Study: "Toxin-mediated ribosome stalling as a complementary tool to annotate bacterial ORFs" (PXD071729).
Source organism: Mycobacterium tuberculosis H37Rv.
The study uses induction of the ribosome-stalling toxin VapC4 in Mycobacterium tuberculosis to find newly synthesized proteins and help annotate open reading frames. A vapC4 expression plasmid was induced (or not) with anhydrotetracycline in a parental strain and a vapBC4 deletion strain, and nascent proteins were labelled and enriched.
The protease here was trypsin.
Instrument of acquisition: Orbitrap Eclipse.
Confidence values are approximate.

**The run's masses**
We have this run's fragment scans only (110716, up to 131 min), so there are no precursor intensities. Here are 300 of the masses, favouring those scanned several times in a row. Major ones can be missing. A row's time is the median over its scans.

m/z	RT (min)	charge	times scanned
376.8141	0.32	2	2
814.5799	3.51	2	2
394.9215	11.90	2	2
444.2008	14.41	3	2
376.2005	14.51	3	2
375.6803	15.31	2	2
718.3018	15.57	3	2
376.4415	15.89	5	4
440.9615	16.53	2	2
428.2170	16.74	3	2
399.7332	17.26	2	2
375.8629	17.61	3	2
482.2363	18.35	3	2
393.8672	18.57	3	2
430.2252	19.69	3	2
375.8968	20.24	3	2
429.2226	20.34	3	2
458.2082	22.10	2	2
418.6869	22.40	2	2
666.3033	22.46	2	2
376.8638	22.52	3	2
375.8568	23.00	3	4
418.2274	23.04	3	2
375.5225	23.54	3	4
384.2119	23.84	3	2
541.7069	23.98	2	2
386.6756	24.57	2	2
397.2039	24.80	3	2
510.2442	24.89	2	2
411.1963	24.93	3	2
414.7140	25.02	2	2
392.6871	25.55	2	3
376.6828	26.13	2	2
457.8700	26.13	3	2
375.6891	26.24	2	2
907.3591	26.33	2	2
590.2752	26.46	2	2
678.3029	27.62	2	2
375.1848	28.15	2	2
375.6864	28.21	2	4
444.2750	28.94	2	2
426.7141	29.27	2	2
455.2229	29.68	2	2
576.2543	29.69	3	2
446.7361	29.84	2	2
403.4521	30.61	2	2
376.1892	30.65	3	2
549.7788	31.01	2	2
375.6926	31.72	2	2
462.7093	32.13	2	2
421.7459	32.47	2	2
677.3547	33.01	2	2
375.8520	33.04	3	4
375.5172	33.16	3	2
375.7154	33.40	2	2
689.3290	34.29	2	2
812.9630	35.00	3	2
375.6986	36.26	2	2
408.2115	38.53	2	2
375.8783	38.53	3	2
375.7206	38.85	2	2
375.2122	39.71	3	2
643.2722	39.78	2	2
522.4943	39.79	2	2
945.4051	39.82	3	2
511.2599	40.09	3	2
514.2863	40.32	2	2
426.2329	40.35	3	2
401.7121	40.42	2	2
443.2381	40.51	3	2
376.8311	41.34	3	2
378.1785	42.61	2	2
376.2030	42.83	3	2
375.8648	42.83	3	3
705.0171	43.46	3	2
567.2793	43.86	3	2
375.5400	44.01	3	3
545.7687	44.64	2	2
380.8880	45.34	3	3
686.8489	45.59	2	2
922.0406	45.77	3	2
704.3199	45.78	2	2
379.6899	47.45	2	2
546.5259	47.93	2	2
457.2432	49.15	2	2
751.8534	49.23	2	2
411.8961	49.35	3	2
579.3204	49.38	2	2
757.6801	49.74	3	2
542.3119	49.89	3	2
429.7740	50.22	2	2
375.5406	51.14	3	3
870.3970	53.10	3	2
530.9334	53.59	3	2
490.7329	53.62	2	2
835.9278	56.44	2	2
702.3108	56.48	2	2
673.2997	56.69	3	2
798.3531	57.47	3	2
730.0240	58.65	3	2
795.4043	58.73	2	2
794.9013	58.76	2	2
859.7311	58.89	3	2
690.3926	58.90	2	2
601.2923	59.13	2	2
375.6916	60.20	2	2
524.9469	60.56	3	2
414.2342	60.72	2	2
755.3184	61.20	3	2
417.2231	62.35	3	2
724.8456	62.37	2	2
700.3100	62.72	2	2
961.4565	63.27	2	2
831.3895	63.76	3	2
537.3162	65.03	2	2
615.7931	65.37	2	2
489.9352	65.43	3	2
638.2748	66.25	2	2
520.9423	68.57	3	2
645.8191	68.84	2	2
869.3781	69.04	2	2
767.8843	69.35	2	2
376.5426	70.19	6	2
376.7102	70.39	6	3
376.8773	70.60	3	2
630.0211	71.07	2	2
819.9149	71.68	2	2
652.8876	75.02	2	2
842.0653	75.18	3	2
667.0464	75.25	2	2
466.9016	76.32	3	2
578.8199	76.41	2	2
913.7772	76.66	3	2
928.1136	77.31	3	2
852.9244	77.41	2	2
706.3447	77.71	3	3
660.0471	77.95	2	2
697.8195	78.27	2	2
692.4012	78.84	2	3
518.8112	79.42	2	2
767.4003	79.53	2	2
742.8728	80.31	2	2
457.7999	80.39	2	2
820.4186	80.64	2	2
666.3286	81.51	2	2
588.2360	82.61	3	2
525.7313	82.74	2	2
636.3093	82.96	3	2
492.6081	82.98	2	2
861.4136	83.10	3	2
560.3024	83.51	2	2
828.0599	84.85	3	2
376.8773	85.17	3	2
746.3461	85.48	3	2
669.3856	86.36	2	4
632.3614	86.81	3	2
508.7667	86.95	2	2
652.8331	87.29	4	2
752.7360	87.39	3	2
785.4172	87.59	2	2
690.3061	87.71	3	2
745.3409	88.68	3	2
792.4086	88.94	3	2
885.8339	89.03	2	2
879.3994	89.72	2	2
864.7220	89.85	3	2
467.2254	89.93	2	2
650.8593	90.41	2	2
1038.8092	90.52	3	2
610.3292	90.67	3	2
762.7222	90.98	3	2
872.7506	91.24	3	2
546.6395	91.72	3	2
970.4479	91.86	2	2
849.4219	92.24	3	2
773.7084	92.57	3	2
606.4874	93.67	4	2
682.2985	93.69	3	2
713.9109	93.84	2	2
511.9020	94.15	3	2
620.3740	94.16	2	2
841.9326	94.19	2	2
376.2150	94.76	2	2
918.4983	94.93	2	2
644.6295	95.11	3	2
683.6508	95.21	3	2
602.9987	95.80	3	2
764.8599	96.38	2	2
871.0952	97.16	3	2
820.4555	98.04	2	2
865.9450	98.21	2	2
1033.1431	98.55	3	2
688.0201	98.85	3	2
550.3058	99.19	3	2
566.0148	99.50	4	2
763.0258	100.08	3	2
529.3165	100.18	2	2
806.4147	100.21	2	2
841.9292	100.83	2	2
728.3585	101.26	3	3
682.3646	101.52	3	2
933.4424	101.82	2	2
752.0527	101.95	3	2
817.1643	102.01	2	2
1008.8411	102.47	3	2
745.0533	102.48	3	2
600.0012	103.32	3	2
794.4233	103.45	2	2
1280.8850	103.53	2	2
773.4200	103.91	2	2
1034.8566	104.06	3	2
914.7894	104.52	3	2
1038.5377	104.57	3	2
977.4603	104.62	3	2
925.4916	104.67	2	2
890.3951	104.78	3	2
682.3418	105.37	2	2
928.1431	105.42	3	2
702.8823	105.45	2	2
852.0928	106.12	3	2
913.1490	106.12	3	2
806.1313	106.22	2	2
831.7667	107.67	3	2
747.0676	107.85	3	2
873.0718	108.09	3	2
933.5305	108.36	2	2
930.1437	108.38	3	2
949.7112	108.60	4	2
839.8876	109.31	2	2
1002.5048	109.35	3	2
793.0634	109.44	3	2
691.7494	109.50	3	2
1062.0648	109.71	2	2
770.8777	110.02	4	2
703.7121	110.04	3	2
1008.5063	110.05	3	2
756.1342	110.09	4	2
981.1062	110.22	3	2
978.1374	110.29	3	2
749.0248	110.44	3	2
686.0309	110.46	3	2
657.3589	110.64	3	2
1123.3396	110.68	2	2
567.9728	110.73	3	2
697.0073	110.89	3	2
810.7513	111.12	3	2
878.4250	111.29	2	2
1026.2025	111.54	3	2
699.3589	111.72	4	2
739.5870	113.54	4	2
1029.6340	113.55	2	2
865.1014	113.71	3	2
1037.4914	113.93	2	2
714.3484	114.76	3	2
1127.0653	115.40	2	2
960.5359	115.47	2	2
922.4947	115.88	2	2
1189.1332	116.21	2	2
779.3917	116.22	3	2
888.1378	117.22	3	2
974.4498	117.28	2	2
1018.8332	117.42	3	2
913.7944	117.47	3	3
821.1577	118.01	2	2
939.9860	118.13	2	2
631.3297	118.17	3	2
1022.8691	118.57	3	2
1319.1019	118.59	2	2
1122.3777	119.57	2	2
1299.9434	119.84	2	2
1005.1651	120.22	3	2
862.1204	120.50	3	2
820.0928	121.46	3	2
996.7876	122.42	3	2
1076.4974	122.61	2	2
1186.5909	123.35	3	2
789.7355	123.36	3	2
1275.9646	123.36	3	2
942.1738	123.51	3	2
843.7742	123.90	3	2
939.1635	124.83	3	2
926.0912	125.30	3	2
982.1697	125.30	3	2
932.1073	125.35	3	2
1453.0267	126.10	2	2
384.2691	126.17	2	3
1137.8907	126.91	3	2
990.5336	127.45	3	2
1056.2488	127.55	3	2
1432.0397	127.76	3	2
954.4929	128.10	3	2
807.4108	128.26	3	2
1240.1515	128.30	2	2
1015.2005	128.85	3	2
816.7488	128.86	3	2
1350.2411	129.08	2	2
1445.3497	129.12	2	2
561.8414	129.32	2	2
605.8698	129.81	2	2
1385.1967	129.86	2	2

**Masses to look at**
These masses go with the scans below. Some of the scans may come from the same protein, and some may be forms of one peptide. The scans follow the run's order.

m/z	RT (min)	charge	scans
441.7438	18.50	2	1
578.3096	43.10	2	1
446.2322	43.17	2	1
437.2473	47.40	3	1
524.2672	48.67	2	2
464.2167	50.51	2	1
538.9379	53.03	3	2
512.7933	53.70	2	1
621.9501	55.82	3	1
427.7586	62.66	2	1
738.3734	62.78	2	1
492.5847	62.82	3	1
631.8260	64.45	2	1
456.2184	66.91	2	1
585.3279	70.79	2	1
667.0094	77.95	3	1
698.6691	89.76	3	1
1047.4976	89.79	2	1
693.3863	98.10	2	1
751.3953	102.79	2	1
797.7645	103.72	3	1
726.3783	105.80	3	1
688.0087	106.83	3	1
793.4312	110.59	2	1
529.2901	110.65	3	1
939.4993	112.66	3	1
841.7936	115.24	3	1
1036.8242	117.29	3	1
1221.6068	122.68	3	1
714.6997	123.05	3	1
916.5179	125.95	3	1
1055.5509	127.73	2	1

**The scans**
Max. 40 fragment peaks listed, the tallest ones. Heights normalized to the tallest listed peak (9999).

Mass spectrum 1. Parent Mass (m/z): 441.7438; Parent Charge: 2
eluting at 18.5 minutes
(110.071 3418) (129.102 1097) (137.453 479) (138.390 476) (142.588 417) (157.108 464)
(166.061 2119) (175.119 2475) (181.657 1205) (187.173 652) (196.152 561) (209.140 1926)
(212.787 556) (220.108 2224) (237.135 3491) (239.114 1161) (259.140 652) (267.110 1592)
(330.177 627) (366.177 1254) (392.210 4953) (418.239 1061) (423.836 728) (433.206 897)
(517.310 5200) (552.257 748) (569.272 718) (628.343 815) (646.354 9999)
Peptide candidates:
* VHEVAATR [confident, 98%]
From: Inactive dihydropteroate synthase 2 (folP2, P9WNC9)
Peak labels:
110.071 → H immonium
157.108 → y(1)-H2O
175.119 → y(1)
209.140 → a(2)
237.135 → b(2)
239.114 → internal HE-CO
259.140 → y(2)-NH3
267.110 → internal HE
330.177 → y(3)-NH3
366.177 → b(3)
392.210 → y(7)^2
418.239 → y(4)
517.310 → y(5)
628.343 → y(6)-H2O
646.354 → y(6)

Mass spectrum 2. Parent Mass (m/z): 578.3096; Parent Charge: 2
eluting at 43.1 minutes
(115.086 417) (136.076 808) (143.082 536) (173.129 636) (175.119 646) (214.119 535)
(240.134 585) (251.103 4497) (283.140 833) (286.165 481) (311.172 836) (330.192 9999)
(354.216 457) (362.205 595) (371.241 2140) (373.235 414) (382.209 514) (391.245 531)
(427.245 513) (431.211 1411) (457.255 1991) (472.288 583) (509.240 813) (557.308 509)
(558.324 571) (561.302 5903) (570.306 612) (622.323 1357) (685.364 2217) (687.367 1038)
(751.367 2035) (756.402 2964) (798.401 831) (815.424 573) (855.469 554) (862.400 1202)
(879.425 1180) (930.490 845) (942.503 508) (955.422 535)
Peptide candidates:
* AAASVAGAADPVR [confident, 99%]
From: Possible alanine rich transferase (Rv2739c, O33282)
Peak labels:
115.086 → a(2)
143.082 → b(2)
175.119 → y(1)
214.119 → b(3)
283.140 → b(4)-H2O
354.216 → y(3)-NH3
371.241 → y(3)
382.209 → b(5)-H2O
557.308 → y(5)
685.364 → y(7)
756.402 → y(8)
855.469 → y(9)
942.503 → y(10)
Likely interfering peptide: DYQELM[Oxidation]NTK/2 at m/z 579.26, with y(3) 362.205, y(4) 509.240, y(5) 622.323, y(6) 751.367, y(7) 879.425

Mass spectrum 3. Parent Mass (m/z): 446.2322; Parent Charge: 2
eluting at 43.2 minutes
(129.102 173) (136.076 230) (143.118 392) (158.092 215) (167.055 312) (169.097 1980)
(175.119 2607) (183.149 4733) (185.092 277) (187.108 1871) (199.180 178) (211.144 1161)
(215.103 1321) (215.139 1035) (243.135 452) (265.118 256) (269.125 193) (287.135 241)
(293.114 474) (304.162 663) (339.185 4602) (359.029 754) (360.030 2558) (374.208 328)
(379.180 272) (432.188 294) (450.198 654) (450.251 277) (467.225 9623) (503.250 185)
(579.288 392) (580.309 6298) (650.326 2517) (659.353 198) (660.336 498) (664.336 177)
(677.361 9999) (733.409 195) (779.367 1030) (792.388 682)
Peptide candidates:
* VDPIYER [confident, 99%]
From: Catalase-peroxidase (katG, P9WIE5)
Peak labels:
136.076 → Y immonium
158.092 → y(1)-NH3
175.119 → y(1)
183.149 → internal PI-CO
187.108 → a(2)
211.144 → internal PI
215.103 → b(2)
265.118 → internal YE-CO
287.135 → y(2)-NH3
293.114 → internal YE
304.162 → y(2)
339.185 → y(5)^2
374.208 → internal PIY
450.198 → y(3)-NH3
467.225 → y(3)
503.250 → internal PIYE
580.309 → y(4)
659.353 → y(5)-H2O
660.336 → y(5)-NH3
677.361 → y(5)
792.388 → y(6)

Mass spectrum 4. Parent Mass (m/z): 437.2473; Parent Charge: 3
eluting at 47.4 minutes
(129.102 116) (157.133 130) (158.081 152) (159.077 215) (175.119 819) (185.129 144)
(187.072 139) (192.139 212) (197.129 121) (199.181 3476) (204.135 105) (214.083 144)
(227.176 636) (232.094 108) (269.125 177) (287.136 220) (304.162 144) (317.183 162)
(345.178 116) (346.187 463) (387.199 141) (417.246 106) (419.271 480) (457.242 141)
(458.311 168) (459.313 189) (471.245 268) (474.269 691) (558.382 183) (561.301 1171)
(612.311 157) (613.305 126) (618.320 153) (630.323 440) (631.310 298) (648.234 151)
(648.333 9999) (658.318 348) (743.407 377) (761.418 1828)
Peptide candidates:
* IAALPAPTDRER [fairly confident, 90%]
From: GDP-polyphosphate phosphotransferase (ppk2, O05877)
Peak labels:
157.133 → a(2)
175.119 → y(1)
185.129 → b(2)
287.136 → y(2)-NH3
304.162 → y(2)
387.199 → y(6)^2
471.245 → y(8)^2
Likely interfering peptide: LLSSGLER/2 at m/z 437.75, with b(2) 227.176, y(3) 417.246, y(4) 474.269, y(5) 561.301, y(6) 648.333, y(7) 761.418

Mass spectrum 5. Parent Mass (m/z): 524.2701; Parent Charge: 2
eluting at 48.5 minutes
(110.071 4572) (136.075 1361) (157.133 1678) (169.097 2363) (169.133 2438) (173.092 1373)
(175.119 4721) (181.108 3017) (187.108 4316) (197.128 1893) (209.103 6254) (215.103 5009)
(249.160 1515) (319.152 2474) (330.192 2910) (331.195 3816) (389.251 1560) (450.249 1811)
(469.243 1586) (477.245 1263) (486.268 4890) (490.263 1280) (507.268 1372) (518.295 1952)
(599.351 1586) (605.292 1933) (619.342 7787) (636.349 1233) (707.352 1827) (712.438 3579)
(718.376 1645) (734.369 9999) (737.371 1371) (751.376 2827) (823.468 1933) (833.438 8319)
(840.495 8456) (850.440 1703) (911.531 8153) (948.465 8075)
Peptide candidates:
* VDVDTEITR [confident, 99%]
From: Inactive dihydropteroate synthase 2 (folP2, P9WNC9)
Peak labels:
175.119 → y(1)
187.108 → a(2)
215.103 → b(2)
389.251 → y(3)
518.295 → y(4)
619.342 → y(5)
734.369 → y(6)
833.438 → y(7)
948.465 → y(8)
Likely interfering peptide: HAQLIPVDR/2 at m/z 524.80, with b(2) 209.103, b(4) 450.249, y(4) 486.268, y(5) 599.351, y(6) 712.438, y(7) 840.495, y(8) 911.531

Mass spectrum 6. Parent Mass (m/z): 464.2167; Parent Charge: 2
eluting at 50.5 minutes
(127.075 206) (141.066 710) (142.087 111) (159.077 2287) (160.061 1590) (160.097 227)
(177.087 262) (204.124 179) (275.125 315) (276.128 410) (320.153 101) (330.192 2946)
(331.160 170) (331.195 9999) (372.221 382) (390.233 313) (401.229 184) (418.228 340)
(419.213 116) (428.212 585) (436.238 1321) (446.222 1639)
Peptide candidates:
* M[Oxidation]SFEELR [tentative, 60%]
* another sequence or form [tentative, 40%]
From: Conserved protein (Rv1769, O06802), if the peptide is right
Peak labels: -

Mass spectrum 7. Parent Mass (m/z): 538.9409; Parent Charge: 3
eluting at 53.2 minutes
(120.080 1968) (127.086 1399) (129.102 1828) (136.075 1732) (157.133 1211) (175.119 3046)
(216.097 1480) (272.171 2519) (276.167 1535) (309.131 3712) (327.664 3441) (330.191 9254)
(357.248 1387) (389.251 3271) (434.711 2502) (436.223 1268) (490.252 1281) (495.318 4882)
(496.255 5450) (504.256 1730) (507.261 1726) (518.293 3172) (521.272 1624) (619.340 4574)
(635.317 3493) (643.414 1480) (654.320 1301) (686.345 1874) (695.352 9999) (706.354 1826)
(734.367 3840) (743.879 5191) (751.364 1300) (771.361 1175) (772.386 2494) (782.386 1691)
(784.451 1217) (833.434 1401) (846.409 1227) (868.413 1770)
Against scan 5, this peptide measures about 567.28 Da heavier. Recurring here: scan 5's y(1), y(3), y(4), y(5), y(6) and y(7). Shifted by that mass: that scan's b(2) to 782.386 (b(8) here).
Peptide candidates:
* AGPGERVDVDTEITR [confident, 99%]
From: Inactive dihydropteroate synthase 2 (folP2, P9WNC9)
Peak labels:
175.119 → y(1)
276.167 → y(2)
389.251 → y(3)
496.255 → y(13)^3
518.293 → y(4)
619.340 → y(5)
654.320 → internal PGERVD
686.345 → y(12)-H2O^2
695.352 → y(12)^2
734.367 → y(6)
743.879 → y(13)^2
772.386 → y(14)^2
782.386 → b(8)
833.434 → y(7)
Likely interfering peptide: TNVGHLESAAGAASMAK/3 at m/z 538.93, with b(2) 216.097, y(4) 436.223, y(5) 507.261, y(7) 635.317, y(8) 706.354

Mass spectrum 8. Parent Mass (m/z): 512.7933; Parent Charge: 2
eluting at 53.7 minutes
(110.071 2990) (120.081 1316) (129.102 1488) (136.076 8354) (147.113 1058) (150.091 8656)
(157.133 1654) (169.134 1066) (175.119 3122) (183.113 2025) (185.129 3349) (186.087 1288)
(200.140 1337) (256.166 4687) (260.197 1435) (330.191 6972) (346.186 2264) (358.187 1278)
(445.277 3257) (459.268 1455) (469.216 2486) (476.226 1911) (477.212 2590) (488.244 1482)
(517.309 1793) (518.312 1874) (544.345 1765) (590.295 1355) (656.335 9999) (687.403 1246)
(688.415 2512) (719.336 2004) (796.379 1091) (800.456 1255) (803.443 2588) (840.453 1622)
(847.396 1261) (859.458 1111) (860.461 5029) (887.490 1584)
Peptide candidates:
* IAALPAPTDR [confident, 99%]
From: GDP-polyphosphate phosphotransferase (ppk2, O05877)
Peak labels:
157.133 → a(2)
175.119 → y(1)
185.129 → b(2)
256.166 → b(3)
488.244 → y(4)
656.335 → y(6)
840.453 → y(8)

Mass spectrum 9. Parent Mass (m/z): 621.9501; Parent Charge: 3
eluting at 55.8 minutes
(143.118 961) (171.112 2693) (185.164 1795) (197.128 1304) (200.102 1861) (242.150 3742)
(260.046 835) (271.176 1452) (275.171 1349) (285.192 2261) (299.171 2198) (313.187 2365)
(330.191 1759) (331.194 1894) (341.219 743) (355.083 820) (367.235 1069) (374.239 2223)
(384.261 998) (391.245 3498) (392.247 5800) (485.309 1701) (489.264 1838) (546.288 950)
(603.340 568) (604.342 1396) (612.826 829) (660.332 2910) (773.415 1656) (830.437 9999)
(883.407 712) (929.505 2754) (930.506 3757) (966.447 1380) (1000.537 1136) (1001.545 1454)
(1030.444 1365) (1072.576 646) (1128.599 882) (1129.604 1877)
Peptide candidates:
* [Acetyl]-M[Oxidation]C[Carbamidomethyl]YEAHIAGLGDNVAGK [fairly confident, 90%]
From: Conserved protein (Rv1769, O06802)
Peak labels:
275.171 → y(3)
299.171 → internal AGLG
374.239 → y(4)
660.332 → y(7)
773.415 → y(8)
830.437 → y(9)
Likely interfering peptide: IGAAVGINGDVGAK/2 at m/z 621.35, with b(2) 171.112, b(3) 242.150, b(4) 313.187, y(5) 489.264, y(6) 546.288, y(10) 929.505, y(11) 1000.537, y(13) 1128.599

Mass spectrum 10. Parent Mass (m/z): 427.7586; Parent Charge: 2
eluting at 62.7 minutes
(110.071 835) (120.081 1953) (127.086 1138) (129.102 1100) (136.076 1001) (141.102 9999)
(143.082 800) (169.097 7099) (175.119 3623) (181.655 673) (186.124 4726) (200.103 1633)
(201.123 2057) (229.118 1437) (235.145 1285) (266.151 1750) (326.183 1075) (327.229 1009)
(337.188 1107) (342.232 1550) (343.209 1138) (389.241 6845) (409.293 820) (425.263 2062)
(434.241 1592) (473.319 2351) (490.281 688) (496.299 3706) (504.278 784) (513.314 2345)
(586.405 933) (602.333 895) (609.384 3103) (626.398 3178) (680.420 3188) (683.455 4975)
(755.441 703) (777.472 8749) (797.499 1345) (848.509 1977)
Peptide candidates:
* VEIGLPAR [confident, 99%]
From: Possible alanine rich transferase (Rv2739c, O33282)
Peak labels:
175.119 → y(1)
201.123 → a(2)
229.118 → b(2)
326.183 → y(3)-NH3
343.209 → y(3)
513.314 → y(5)
626.398 → y(6)
755.441 → y(7)

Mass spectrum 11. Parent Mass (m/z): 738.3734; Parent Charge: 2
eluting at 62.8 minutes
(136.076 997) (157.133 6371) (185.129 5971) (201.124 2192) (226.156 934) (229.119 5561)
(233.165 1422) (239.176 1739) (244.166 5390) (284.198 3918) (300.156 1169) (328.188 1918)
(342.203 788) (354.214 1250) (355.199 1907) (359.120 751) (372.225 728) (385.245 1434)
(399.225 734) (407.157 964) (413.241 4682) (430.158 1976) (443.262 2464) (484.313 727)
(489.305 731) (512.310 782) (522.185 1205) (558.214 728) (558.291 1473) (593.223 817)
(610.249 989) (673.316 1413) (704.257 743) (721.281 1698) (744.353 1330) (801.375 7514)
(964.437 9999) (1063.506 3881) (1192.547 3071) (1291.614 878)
Peptide candidates:
* ALVEVYGADDAQPK [confident, 99%]
From: Catalase-peroxidase (katG, P9WIE5)
Peak labels:
136.076 → Y immonium
157.133 → a(2)
185.129 → b(2)
201.124 → internal VE-CO
226.156 → y(2)-H2O
229.119 → internal VE
244.166 → y(2)
284.198 → b(3)
328.188 → internal VEV
342.203 → internal LVE
354.214 → y(3)-H2O
355.199 → y(3)-NH3
359.120 → internal GADD
372.225 → y(3)
385.245 → a(4)
407.157 → internal YGAD
413.241 → b(4)
430.158 → internal DDAQ
443.262 → y(4)
484.313 → a(5)
512.310 → b(5)
558.291 → y(5)
673.316 → y(6)
744.353 → y(7)
801.375 → y(8)
964.437 → y(9)
1063.506 → y(10)
1192.547 → y(11)
1291.614 → y(12)

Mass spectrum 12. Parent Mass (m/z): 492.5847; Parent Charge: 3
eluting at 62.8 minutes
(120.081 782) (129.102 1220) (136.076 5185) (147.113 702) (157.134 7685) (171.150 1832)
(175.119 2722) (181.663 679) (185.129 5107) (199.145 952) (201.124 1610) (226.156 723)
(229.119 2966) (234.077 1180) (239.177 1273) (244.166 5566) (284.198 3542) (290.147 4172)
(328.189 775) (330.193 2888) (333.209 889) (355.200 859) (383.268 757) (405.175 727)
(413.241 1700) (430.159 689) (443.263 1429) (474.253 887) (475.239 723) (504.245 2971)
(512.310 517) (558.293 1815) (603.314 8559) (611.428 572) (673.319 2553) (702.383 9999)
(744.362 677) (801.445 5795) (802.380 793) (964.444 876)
Same neutral mass as scan 11, at another charge and at about the same time. Shared peaks include scan 11's b(4), b(5), y(2), y(4), y(5), y(6), y(7) and y(9).
Peptide candidates:
* ALVEVYGADDAQPK [confident, 99%]
From: Catalase-peroxidase (katG, P9WIE5)
Peak labels:
129.102 → y(1)-H2O
136.076 → Y immonium
147.113 → y(1)
157.134 → a(2)
185.129 → b(2)
201.124 → internal VE-CO
226.156 → y(2)-H2O
229.119 → internal VE
244.166 → y(2)
284.198 → b(3)
328.189 → internal VEV
355.200 → y(3)-NH3
413.241 → b(4)
430.159 → internal DDAQ
443.263 → y(4)
512.310 → b(5)
558.293 → y(5)
673.319 → y(6)
744.362 → y(7)
964.444 → y(9)
Likely interfering peptide: ALVVVVDDR/2 at m/z 493.29, with y(1) 175.119, y(2) 290.147, b(4) 383.268, y(3) 405.175, y(4) 504.245, y(5) 603.314, y(6) 702.383, y(7) 801.445

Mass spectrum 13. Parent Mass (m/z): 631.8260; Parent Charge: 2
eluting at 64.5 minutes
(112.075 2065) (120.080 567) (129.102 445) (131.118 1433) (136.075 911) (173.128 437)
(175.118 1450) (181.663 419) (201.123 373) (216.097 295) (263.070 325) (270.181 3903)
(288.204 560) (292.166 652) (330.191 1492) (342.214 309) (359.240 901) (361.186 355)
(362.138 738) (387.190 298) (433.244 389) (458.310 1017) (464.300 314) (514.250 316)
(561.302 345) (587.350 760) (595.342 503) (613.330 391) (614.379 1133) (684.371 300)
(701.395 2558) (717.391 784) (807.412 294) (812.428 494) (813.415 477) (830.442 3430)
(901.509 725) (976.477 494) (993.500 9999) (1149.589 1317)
Peptide candidates:
* M[Oxidation]DVALGVAVTDR [fairly confident, 90%]
From: Possible conserved membrane protein (Rv0538, O06404)
Peak labels:
175.118 → y(1)
263.070 → b(2)
362.138 → b(3)
561.302 → y(5)
717.391 → y(7)
901.509 → y(9)

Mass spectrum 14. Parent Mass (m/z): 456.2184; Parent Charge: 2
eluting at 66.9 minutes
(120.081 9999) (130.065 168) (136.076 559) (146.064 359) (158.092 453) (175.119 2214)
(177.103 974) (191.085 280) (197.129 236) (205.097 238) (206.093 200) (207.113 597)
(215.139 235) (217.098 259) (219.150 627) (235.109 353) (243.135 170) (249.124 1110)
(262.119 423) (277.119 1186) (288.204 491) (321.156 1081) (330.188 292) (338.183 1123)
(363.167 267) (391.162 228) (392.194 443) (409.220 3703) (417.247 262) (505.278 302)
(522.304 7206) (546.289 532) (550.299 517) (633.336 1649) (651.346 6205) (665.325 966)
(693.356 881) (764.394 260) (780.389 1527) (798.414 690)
Peptide candidates:
* MSFEELR [confident, 99%]
From: Conserved protein (Rv1769, O06802)
Peak labels:
120.081 → F immonium
158.092 → y(1)-NH3
175.119 → y(1)
191.085 → a(2)
288.204 → y(2)
417.247 → y(3)
546.289 → y(4)
693.356 → y(5)
780.389 → y(6)
Likely interfering peptide: GGFELAYR/2 at m/z 456.73, with b(3) 262.119, y(2) 338.183, b(4) 391.162, y(3) 409.220, y(4) 522.304, y(5) 651.346, y(6) 798.414

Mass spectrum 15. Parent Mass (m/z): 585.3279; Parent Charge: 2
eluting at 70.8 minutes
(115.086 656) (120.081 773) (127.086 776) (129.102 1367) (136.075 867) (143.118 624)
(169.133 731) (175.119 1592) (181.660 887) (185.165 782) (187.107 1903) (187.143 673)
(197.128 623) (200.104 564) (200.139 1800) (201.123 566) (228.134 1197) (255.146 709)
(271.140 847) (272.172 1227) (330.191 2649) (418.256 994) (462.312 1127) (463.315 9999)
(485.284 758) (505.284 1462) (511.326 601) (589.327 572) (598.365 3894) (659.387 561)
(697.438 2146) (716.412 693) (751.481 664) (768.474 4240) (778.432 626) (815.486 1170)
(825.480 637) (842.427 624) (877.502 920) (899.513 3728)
Peptide candidates:
* AAQMAVLNVPR [confident, 99%]
From: Possible alanine rich transferase (Rv2739c, O33282)
Peak labels:
115.086 → a(2)
175.119 → y(1)
255.146 → y(2)-NH3
271.140 → b(3)
272.172 → y(2)
485.284 → y(4)
598.365 → y(5)
697.438 → y(6)
768.474 → y(7)
899.513 → y(8)

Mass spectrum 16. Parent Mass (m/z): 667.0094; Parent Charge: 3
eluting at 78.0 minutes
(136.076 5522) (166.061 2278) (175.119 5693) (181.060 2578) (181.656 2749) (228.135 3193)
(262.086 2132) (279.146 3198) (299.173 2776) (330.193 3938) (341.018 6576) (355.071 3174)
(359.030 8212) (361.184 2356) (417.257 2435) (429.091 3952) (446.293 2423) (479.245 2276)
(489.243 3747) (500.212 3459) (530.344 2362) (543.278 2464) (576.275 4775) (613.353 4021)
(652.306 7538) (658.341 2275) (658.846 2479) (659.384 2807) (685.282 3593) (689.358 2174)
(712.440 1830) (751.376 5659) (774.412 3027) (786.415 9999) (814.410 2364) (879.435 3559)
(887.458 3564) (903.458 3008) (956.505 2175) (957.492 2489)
Peptide candidates:
* LNALEGTGEVQTPLSGDAAR [fairly confident, 90%]
From: Conserved protein (Rv1769, O06802)
Peak labels:
175.119 → y(1)
228.135 → b(2)
299.173 → b(3)
489.243 → y(5)
576.275 → y(6)
689.358 → y(7)
786.415 → y(8)
887.458 → y(9)

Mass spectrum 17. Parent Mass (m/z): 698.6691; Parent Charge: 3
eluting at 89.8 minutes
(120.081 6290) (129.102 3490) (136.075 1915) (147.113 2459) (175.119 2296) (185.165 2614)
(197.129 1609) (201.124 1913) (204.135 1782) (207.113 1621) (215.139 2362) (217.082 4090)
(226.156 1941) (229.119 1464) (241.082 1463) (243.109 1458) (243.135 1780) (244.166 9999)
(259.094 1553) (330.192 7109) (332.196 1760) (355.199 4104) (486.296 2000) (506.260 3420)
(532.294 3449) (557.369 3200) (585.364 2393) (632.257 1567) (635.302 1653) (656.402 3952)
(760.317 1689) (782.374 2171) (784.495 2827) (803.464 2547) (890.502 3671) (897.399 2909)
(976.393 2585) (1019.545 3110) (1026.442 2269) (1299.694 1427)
Peptide candidates:
* TDASQEQTDVESFAVLEPK [confident, 99%]
From: Catalase-peroxidase (katG, P9WIE5)
Peak labels:
120.081 → F immonium
129.102 → y(1)-H2O
147.113 → y(1)
201.124 → internal VE-CO
215.139 → internal LE-CO
217.082 → b(2)
226.156 → y(2)-H2O
229.119 → internal VE
243.135 → internal LE
244.166 → y(2)
355.199 → y(3)-H2O
486.296 → y(4)
585.364 → y(5)
632.257 → b(6)
656.402 → y(6)
760.317 → b(7)
803.464 → y(7)
890.502 → y(8)
976.393 → b(9)
1019.545 → y(9)

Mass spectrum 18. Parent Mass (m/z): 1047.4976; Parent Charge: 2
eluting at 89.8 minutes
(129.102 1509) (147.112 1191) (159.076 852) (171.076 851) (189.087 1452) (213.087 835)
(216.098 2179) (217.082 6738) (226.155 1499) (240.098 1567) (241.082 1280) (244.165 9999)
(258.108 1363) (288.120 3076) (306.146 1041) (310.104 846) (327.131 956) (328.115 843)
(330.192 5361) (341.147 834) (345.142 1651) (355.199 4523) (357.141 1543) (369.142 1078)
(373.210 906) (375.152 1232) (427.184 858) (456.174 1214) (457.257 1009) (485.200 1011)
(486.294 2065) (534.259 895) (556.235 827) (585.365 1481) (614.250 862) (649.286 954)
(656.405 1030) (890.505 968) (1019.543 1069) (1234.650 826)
Same neutral mass as scan 17, at another charge and at about the same time. The peaks in common include that scan's b(2), y(1), y(2), y(4), y(5), y(6), y(8) and y(9).
Peptide candidates:
* TDASQEQTDVESFAVLEPK [confident, 99%]
From: Catalase-peroxidase (katG, P9WIE5)
Peak labels:
129.102 → y(1)-H2O
147.112 → y(1)
159.076 → internal AS
189.087 → a(2)
216.098 → internal SQ
217.082 → b(2)
226.155 → y(2)-H2O
240.098 → internal QE-H2O
244.165 → y(2)
258.108 → internal QE
288.120 → b(3)
306.146 → internal SFA
327.131 → internal SQE-H2O
345.142 → internal SQE
355.199 → y(3)-H2O
357.141 → b(4)-H2O
373.210 → y(3)
375.152 → b(4)
485.200 → b(5)-H2O
486.294 → y(4)
585.365 → y(5)
614.250 → b(6)-H2O
656.405 → y(6)
890.505 → y(8)
1019.543 → y(9)

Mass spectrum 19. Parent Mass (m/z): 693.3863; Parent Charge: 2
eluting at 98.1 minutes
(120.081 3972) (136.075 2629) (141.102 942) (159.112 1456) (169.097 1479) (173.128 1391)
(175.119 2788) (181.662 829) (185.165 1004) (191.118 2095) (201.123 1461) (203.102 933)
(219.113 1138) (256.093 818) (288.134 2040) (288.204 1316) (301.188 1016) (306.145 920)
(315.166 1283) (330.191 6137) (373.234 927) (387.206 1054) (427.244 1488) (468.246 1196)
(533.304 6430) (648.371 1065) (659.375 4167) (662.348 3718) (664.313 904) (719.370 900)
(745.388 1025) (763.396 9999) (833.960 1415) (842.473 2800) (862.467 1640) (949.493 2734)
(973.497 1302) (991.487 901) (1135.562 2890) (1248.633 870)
Peptide candidates:
* TVLVAEAVELADR [fairly confident, 90%]
From: (2E,6E)-farnesyl diphosphate synthase (idsA2, O53507)
Peak labels:
173.128 → a(2)
175.119 → y(1)
201.123 → b(2)
387.206 → y(7)^2
973.497 → y(9)
Likely interfering peptide: AFSVQMPALGESVTEGTVTR/3 at m/z 694.02, with b(2) 219.113, b(3) 306.145, y(5) 533.304, y(6) 662.348, b(6) 664.313, y(7) 763.396, y(8) 862.467, y(9) 949.493, y(11) 1135.562

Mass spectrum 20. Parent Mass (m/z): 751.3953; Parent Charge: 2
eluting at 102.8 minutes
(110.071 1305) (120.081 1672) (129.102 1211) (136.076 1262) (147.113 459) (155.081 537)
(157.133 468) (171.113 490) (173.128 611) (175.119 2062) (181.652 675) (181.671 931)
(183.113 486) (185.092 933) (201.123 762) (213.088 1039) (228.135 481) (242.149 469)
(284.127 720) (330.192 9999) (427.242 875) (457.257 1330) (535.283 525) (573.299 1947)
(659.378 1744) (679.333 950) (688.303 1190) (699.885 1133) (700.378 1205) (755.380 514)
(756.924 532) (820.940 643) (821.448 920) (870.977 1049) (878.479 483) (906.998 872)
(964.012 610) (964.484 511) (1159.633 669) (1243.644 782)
Peptide candidates: not identified

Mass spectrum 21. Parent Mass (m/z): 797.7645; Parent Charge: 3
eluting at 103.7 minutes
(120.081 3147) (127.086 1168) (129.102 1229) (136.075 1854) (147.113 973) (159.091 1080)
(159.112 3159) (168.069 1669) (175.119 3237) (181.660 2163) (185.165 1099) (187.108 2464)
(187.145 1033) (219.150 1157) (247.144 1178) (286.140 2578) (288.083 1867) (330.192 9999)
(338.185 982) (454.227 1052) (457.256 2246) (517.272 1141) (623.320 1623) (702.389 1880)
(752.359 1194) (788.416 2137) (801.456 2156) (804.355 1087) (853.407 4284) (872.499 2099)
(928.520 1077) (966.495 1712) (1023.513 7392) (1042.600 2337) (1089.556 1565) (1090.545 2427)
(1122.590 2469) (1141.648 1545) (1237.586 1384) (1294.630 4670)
Peptide candidates: unidentified
A peptide near this m/z would explain some peaks: SVLGDVGITEVFSDR/2 at m/z 797.41, with y(1) 175.119, b(2) 187.108, y(6) 752.359, y(7) 853.407, y(8) 966.495, y(9) 1023.513, y(12) 1294.630

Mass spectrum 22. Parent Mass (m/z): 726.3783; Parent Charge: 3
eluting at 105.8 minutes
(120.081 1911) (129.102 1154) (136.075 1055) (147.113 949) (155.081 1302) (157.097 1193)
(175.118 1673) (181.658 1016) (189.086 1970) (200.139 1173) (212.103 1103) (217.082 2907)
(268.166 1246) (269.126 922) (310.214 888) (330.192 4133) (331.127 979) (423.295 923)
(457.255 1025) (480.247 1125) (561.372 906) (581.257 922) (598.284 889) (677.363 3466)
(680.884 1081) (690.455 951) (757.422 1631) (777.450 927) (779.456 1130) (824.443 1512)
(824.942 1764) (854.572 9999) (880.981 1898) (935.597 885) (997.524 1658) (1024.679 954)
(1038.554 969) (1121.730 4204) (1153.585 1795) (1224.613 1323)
Peptide candidates:
* SPTMLATDLSLRVDPIYER [fairly confident, 90%]
From: Catalase-peroxidase (katG, P9WIE5)
Peak labels:
136.075 → Y immonium
157.097 → a(2)
175.118 → y(1)
677.363 → y(5)
680.884 → y(11)^2
824.443 → y(14)^2
824.942 → y(14)^2 13C
880.981 → y(15)^2

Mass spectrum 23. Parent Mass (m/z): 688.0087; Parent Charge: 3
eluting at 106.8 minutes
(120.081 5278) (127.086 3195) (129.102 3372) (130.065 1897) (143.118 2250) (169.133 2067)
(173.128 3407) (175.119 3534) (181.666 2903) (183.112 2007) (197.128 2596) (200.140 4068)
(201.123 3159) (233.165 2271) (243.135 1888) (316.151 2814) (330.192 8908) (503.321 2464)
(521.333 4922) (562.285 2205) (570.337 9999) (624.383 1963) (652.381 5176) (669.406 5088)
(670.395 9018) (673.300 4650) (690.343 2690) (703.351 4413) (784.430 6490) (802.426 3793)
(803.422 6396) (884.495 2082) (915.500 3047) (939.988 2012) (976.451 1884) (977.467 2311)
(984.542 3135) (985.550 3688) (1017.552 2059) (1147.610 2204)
Peptide candidates:
* MAMNDVETAALIVGGHTFGK [tentative, 60%]
* another sequence or form [tentative, 40%]
From: Catalase-peroxidase (katG, P9WIE5), if the peptide is right
Peak labels:
120.081 → F immonium
129.102 → y(1)-H2O
703.351 → y(7)
802.426 → y(8)
915.500 → y(9)

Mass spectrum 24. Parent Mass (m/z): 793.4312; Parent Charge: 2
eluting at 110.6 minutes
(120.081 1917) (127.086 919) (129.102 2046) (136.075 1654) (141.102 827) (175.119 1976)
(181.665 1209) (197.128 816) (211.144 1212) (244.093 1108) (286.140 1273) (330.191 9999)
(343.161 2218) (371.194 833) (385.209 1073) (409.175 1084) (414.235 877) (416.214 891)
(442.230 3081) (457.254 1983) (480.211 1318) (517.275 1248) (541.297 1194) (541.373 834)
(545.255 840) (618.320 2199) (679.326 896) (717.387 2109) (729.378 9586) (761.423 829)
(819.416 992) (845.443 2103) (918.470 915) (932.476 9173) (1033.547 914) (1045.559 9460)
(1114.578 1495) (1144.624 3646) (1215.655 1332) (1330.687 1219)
Peptide candidates:
* GVVDAVISQVTAAAER [confident, 99%]
From: Inactive dihydropteroate synthase 2 (folP2, P9WNC9)
Peak labels:
129.102 → a(2)
175.119 → y(1)
286.140 → internal VDA
343.161 → internal AAAE
371.194 → b(4)
385.209 → internal VVDA
414.235 → a(5)
416.214 → internal SQVT
442.230 → b(5)
517.275 → y(5)
541.297 → b(6)
618.320 → y(6)
717.387 → y(7)
845.443 → y(8)
932.476 → y(9)
1045.559 → y(10)
1144.624 → y(11)
1215.655 → y(12)
1330.687 → y(13)

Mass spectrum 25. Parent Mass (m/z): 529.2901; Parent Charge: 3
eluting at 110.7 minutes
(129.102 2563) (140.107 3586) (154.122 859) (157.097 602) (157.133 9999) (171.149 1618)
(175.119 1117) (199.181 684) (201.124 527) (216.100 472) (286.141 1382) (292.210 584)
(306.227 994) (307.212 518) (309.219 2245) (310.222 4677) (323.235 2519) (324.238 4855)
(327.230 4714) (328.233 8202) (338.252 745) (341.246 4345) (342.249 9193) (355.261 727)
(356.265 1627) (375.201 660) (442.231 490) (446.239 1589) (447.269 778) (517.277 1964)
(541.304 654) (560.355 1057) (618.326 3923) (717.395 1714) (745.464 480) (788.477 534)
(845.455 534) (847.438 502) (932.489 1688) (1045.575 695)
The same neutral mass as scan 24, at another charge and at about the same time. The peaks in common include scan 24's b(6), y(1), y(5), y(6), y(7), y(8), y(9) and y(10).
Peptide candidates:
* GVVDAVISQVTAAAER [confident, 99%]
From: Inactive dihydropteroate synthase 2 (folP2, P9WNC9)
Peak labels:
129.102 → a(2)
157.097 → b(2)
175.119 → y(1)
286.141 → internal VDA
375.201 → y(3)
442.231 → b(5)
446.239 → y(4)
517.277 → y(5)
541.304 → b(6)
618.326 → y(6)
717.395 → y(7)
845.455 → y(8)
932.489 → y(9)
1045.575 → y(10)

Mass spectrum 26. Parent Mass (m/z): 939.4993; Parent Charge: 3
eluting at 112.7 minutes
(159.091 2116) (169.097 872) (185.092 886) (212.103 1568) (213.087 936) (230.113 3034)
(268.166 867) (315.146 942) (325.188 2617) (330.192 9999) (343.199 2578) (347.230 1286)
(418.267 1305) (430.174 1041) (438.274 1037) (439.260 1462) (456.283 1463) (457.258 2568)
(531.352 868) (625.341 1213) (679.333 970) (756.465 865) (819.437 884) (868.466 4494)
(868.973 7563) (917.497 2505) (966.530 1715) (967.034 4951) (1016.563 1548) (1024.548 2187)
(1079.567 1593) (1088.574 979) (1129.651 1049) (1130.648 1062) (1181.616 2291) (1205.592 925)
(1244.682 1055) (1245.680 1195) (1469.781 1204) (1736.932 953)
Peptide candidates:
* QTLLWQDPVPAVSHDLVGEAEIASLK [fairly confident, 90%]
From: Catalase-peroxidase (katG, P9WIE5)
Peak labels:
159.091 → W immonium
169.097 → internal PA
212.103 → b(2)-H2O
213.087 → b(2)-NH3
230.113 → b(2)
268.166 → internal VPA
315.146 → internal WQ
325.188 → b(3)-H2O
343.199 → b(3)
347.230 → y(3)
418.267 → y(4)
430.174 → internal WQD
438.274 → b(4)-H2O
439.260 → b(4)-NH3
456.283 → b(4)
531.352 → y(5)
625.341 → b(5)-NH3
868.466 → y(17)^2
868.973 → y(17)^2 13C
917.497 → y(9)
966.530 → y(19)^2
1016.563 → y(10)
1079.567 → y(21)-NH3^2
1129.651 → y(11)
1130.648 → y(11) 13C
1244.682 → y(12)
1245.680 → y(12) 13C

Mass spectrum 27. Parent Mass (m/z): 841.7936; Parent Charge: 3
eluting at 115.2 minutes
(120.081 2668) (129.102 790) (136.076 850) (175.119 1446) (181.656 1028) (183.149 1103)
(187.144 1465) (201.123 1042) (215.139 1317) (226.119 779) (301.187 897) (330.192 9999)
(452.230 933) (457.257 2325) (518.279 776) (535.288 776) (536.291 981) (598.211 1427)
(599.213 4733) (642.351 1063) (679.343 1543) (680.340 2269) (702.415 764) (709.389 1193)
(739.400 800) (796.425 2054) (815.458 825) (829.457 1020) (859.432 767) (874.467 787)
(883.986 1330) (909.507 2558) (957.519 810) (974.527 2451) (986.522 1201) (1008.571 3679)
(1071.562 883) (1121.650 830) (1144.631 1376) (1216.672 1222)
Peptide candidates:
* LSGADLTVPPWAVAGLGSQAELLTR via the M+1 peak [tentative, 60%]
* another sequence or form [tentative, 40%]
From: Possible alanine rich transferase (Rv2739c, O33282), if the peptide is right
Peak labels:
175.119 → y(1)
201.123 → b(2)
702.415 → y(6)
739.400 → b(8)-H2O
974.527 → y(9)
1144.631 → y(11)

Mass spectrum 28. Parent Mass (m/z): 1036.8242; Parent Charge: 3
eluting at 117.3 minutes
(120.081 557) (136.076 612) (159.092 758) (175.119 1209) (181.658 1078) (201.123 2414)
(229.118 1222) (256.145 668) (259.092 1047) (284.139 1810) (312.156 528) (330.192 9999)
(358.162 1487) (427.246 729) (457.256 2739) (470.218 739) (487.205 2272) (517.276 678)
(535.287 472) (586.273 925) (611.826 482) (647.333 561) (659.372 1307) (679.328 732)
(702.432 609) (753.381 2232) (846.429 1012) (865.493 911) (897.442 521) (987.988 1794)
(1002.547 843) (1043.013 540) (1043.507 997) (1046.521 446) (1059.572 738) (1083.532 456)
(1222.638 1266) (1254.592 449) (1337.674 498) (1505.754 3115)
Peptide candidates:
* DIEEVMTTSQPWWPADYGHYGPLFIR [confident, 99%]
From: Catalase-peroxidase (katG, P9WIE5)
Peak labels:
120.081 → F immonium
136.076 → Y immonium
159.092 → W immonium
175.119 → y(1)
201.123 → a(2)
229.118 → b(2)
256.145 → internal PW-CO
259.092 → internal EE
284.139 → internal PW
358.162 → b(3)
470.218 → internal PWW
487.205 → b(4)
586.273 → b(5)
611.826 → y(10)^2
702.432 → y(6)
753.381 → y(13)^2
846.429 → y(14)^2
865.493 → y(7)
987.988 → y(16)^2
1002.547 → y(8)
1043.013 → y(17)-H2O^2
1043.507 → y(17)-NH3^2
1059.572 → y(9)
1222.638 → y(10)
1337.674 → y(11)
1505.754 → y(13)

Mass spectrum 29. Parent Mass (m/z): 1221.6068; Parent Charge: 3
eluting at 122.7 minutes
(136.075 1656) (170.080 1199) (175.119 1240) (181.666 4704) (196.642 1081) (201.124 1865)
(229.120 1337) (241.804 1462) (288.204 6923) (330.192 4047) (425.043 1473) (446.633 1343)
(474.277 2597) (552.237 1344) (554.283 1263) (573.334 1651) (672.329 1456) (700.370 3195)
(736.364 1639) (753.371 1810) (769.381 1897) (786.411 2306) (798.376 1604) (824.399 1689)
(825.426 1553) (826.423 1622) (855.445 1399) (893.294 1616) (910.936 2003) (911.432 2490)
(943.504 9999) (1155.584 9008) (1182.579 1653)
Peptide candidates:
* DLENPLAAVQMGLIYVNPEGPNGNPDPMAAAVDIR via the M+1 peak [leaning, 75%]
* DLENPLAAVEMGLIYVNPEGPNGNPDPMAAAVDIR [doubtful, 10%]
More than one peptide fits the precursor and some of the fragments.
From: Catalase-peroxidase (katG, P9WIE5), if the peptide is right
Peak labels (first sequence):
136.075 → Y immonium
175.119 → y(1)
201.124 → a(2)
229.120 → b(2)
288.204 → y(2)
552.237 → b(5)-NH3
573.334 → y(5)
736.364 → b(7)-NH3
753.371 → b(7)
769.381 → y(15)^2
824.399 → b(8)
910.936 → y(18)^2
911.432 → y(18)^2 13C
943.504 → y(9)
1155.584 → y(11)
1182.579 → b(11)

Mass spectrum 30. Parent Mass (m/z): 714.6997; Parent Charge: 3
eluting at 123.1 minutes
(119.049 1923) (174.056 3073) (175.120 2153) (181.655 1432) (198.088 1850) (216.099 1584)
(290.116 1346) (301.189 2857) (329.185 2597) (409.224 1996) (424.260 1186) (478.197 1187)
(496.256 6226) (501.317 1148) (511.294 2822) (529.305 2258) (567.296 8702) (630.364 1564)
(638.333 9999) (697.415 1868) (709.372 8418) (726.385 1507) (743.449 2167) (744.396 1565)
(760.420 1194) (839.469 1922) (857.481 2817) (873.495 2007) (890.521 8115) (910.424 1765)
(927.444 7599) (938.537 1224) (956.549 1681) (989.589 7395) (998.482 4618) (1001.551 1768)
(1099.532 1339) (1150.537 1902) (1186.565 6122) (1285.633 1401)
Peptide candidates:
* ASGLTVSQLVSTAW[Dioxidation]AAASSFR [fairly confident, 90%]
From: Catalase-peroxidase (katG, P9WIE5)
Peak labels:
175.120 → y(1)
198.088 → b(3)-H2O
216.099 → b(3)
290.116 → internal AW[Dioxidation]
301.189 → a(4)
329.185 → b(4)
409.224 → y(3)
478.197 → internal STAW[Dioxidation]
496.256 → y(4)
511.294 → b(6)-H2O
529.305 → b(6)
567.296 → y(5)
638.333 → y(6)
709.372 → y(7)
726.385 → b(8)-H2O
744.396 → b(8)
839.469 → b(9)-H2O
857.481 → b(9)
910.424 → y(8)-NH3
927.444 → y(8)
938.537 → b(10)-H2O
956.549 → b(10)
998.482 → y(9)
1099.532 → y(10)
1186.565 → y(11)
1285.633 → y(12)

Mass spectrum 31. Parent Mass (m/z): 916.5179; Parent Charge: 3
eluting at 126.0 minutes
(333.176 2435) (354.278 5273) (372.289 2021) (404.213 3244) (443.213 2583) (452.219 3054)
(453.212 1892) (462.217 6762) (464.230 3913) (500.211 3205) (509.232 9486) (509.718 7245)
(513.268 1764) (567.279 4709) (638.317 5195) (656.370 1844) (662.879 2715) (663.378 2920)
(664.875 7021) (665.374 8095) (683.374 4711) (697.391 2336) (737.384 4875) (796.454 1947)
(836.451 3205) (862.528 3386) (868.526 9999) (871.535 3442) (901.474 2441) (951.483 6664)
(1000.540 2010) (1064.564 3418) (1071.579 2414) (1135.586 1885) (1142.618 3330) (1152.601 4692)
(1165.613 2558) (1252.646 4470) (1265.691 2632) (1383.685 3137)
Peptide candidates:
* QGSAVLIRPLTADALVAAVNEVLSSPR [tentative, 60%]
* another sequence or form [tentative, 40%]
From: Possible alanine rich transferase (Rv2739c, O33282), if the peptide is right
Peak labels:
697.391 → b(14)^2
901.474 → y(8)
1000.540 → y(9)
1071.579 → y(10)
1142.618 → y(11)

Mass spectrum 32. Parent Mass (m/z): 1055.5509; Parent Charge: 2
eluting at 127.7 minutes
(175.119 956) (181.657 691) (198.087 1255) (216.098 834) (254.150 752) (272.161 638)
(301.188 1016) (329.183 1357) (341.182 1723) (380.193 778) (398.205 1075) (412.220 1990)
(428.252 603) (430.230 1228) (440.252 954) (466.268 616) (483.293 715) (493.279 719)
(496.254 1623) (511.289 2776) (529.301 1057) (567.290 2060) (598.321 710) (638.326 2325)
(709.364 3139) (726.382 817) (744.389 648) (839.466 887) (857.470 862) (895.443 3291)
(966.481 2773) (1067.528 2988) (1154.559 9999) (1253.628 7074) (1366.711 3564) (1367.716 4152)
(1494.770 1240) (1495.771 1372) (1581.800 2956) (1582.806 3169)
Relative to scan 30, the neutral mass is about 31.99 Da lighter. The peaks in common include that scan's b(6), b(8), b(9), y(1), y(4), y(5), y(6) and y(7). Shifted by that mass: that scan's y(8) to 895.443, y(9) to 966.481, y(10) to 1067.528, y(11) to 1154.559, y(12) to 1253.628.
Peptide candidates:
* ASGLTVSQLVSTAWAAASSFR [confident, 99%]
From: Catalase-peroxidase (katG, P9WIE5)
Peak labels:
175.119 → y(1)
198.087 → b(3)-H2O
216.098 → b(3)
254.150 → internal GLT-H2O
272.161 → internal GLT
301.188 → a(4)
329.183 → b(4)
412.220 → b(5)-H2O
428.252 → internal VSQL
430.230 → b(5)
496.254 → y(4)
511.289 → b(6)-H2O
529.301 → b(6)
567.290 → y(5)
598.321 → b(7)-H2O
638.326 → y(6)
709.364 → y(7)
726.382 → b(8)-H2O
744.389 → b(8)
839.466 → b(9)-H2O
857.470 → b(9)
895.443 → y(8)
966.481 → y(9)
1067.528 → y(10)
1154.559 → y(11)
1253.628 → y(12)
1366.711 → y(13)
1367.716 → y(13) 13C
1494.770 → y(14)
1495.771 → y(14) 13C
1581.800 → y(15)
1582.806 → y(15) 13C

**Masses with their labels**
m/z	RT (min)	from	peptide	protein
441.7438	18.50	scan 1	VHEVAATR	folP2
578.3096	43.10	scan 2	AAASVAGAADPVR	Possible alanine rich transferase (O33282)
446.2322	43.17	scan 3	VDPIYER	katG
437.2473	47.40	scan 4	IAALPAPTDRER	ppk2
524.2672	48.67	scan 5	VDVDTEITR	folP2
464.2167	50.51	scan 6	M[Oxidation]SFEELR (uncertain)	Conserved protein (O06802), if the peptide is right
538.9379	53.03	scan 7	AGPGERVDVDTEITR	folP2
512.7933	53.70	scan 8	IAALPAPTDR	ppk2
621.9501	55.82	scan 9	[Acetyl]-M[Oxidation]C[Carbamidomethyl]YEAHIAGLGDNVAGK	Conserved protein (O06802)
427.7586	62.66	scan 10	VEIGLPAR	Possible alanine rich transferase (O33282)
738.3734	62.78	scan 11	ALVEVYGADDAQPK	katG
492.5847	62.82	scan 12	ALVEVYGADDAQPK	katG
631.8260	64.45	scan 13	M[Oxidation]DVALGVAVTDR	Possible conserved membrane protein (O06404)
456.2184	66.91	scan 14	MSFEELR	Conserved protein (O06802)
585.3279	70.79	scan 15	AAQMAVLNVPR	Possible alanine rich transferase (O33282)
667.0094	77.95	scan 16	LNALEGTGEVQTPLSGDAAR	Conserved protein (O06802)
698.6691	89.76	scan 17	TDASQEQTDVESFAVLEPK	katG
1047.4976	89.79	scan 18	TDASQEQTDVESFAVLEPK	katG
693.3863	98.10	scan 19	TVLVAEAVELADR	idsA2
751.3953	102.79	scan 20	no label	-
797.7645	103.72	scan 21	no label	-
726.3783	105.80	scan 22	SPTMLATDLSLRVDPIYER	katG
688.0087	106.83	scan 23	MAMNDVETAALIVGGHTFGK (uncertain)	katG, if the peptide is right
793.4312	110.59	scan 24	GVVDAVISQVTAAAER	folP2
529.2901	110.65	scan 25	GVVDAVISQVTAAAER	folP2
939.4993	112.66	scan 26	QTLLWQDPVPAVSHDLVGEAEIASLK	katG
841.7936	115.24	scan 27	LSGADLTVPPWAVAGLGSQAELLTR via the M+1 peak (uncertain)	Possible alanine rich transferase (O33282), if the peptide is right
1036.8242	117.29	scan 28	DIEEVMTTSQPWWPADYGHYGPLFIR	katG
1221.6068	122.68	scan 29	DLENPLAAVQMGLIYVNPEGPNGNPDPMAAAVDIR via the M+1 peak (uncertain)	katG, if the peptide is right
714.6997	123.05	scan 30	ASGLTVSQLVSTAW[Dioxidation]AAASSFR	katG
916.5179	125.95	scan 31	QGSAVLIRPLTADALVAAVNEVLSSPR (uncertain)	Possible alanine rich transferase (O33282), if the peptide is right
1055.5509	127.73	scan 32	ASGLTVSQLVSTAWAAASSFR	katG

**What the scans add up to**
- Scans 1, 5, 7, 24 and 25: 4 peptides of Inactive dihydropteroate synthase 2 (folP2, P9WNC9). These scans cover residues 89-103, 188-203 and 288-295 of its 318 residues.
- Scans 2, 10 and 15: 3 peptides of Possible alanine rich transferase (Rv2739c, O33282). These scans cover residues 73-83, 169-176 and 366-378 of its 388 residues. Scans 27 and 31 may belong here too.
- Scans 3, 11, 12, 17, 18, 22, 26, 28, 30 and 32: 7 peptides of Catalase-peroxidase (katG, P9WIE5). These scans cover residues 79-104, 374-392, 434-459, 464-484, 572-590 and 706-719 of its 740 residues. Scans 23 and 29 may belong here too.
- Scans 4 and 8: 2 peptides of GDP-polyphosphate phosphotransferase (ppk2, O05877). These scans cover residues 93-104 of its 295 residues.
- Scans 9, 14 and 16: 3 peptides of Conserved protein (Rv1769, O06802). These scans cover residues 205-221, 234-240 and 347-366 of its 414 residues. Scan 6 may belong here too.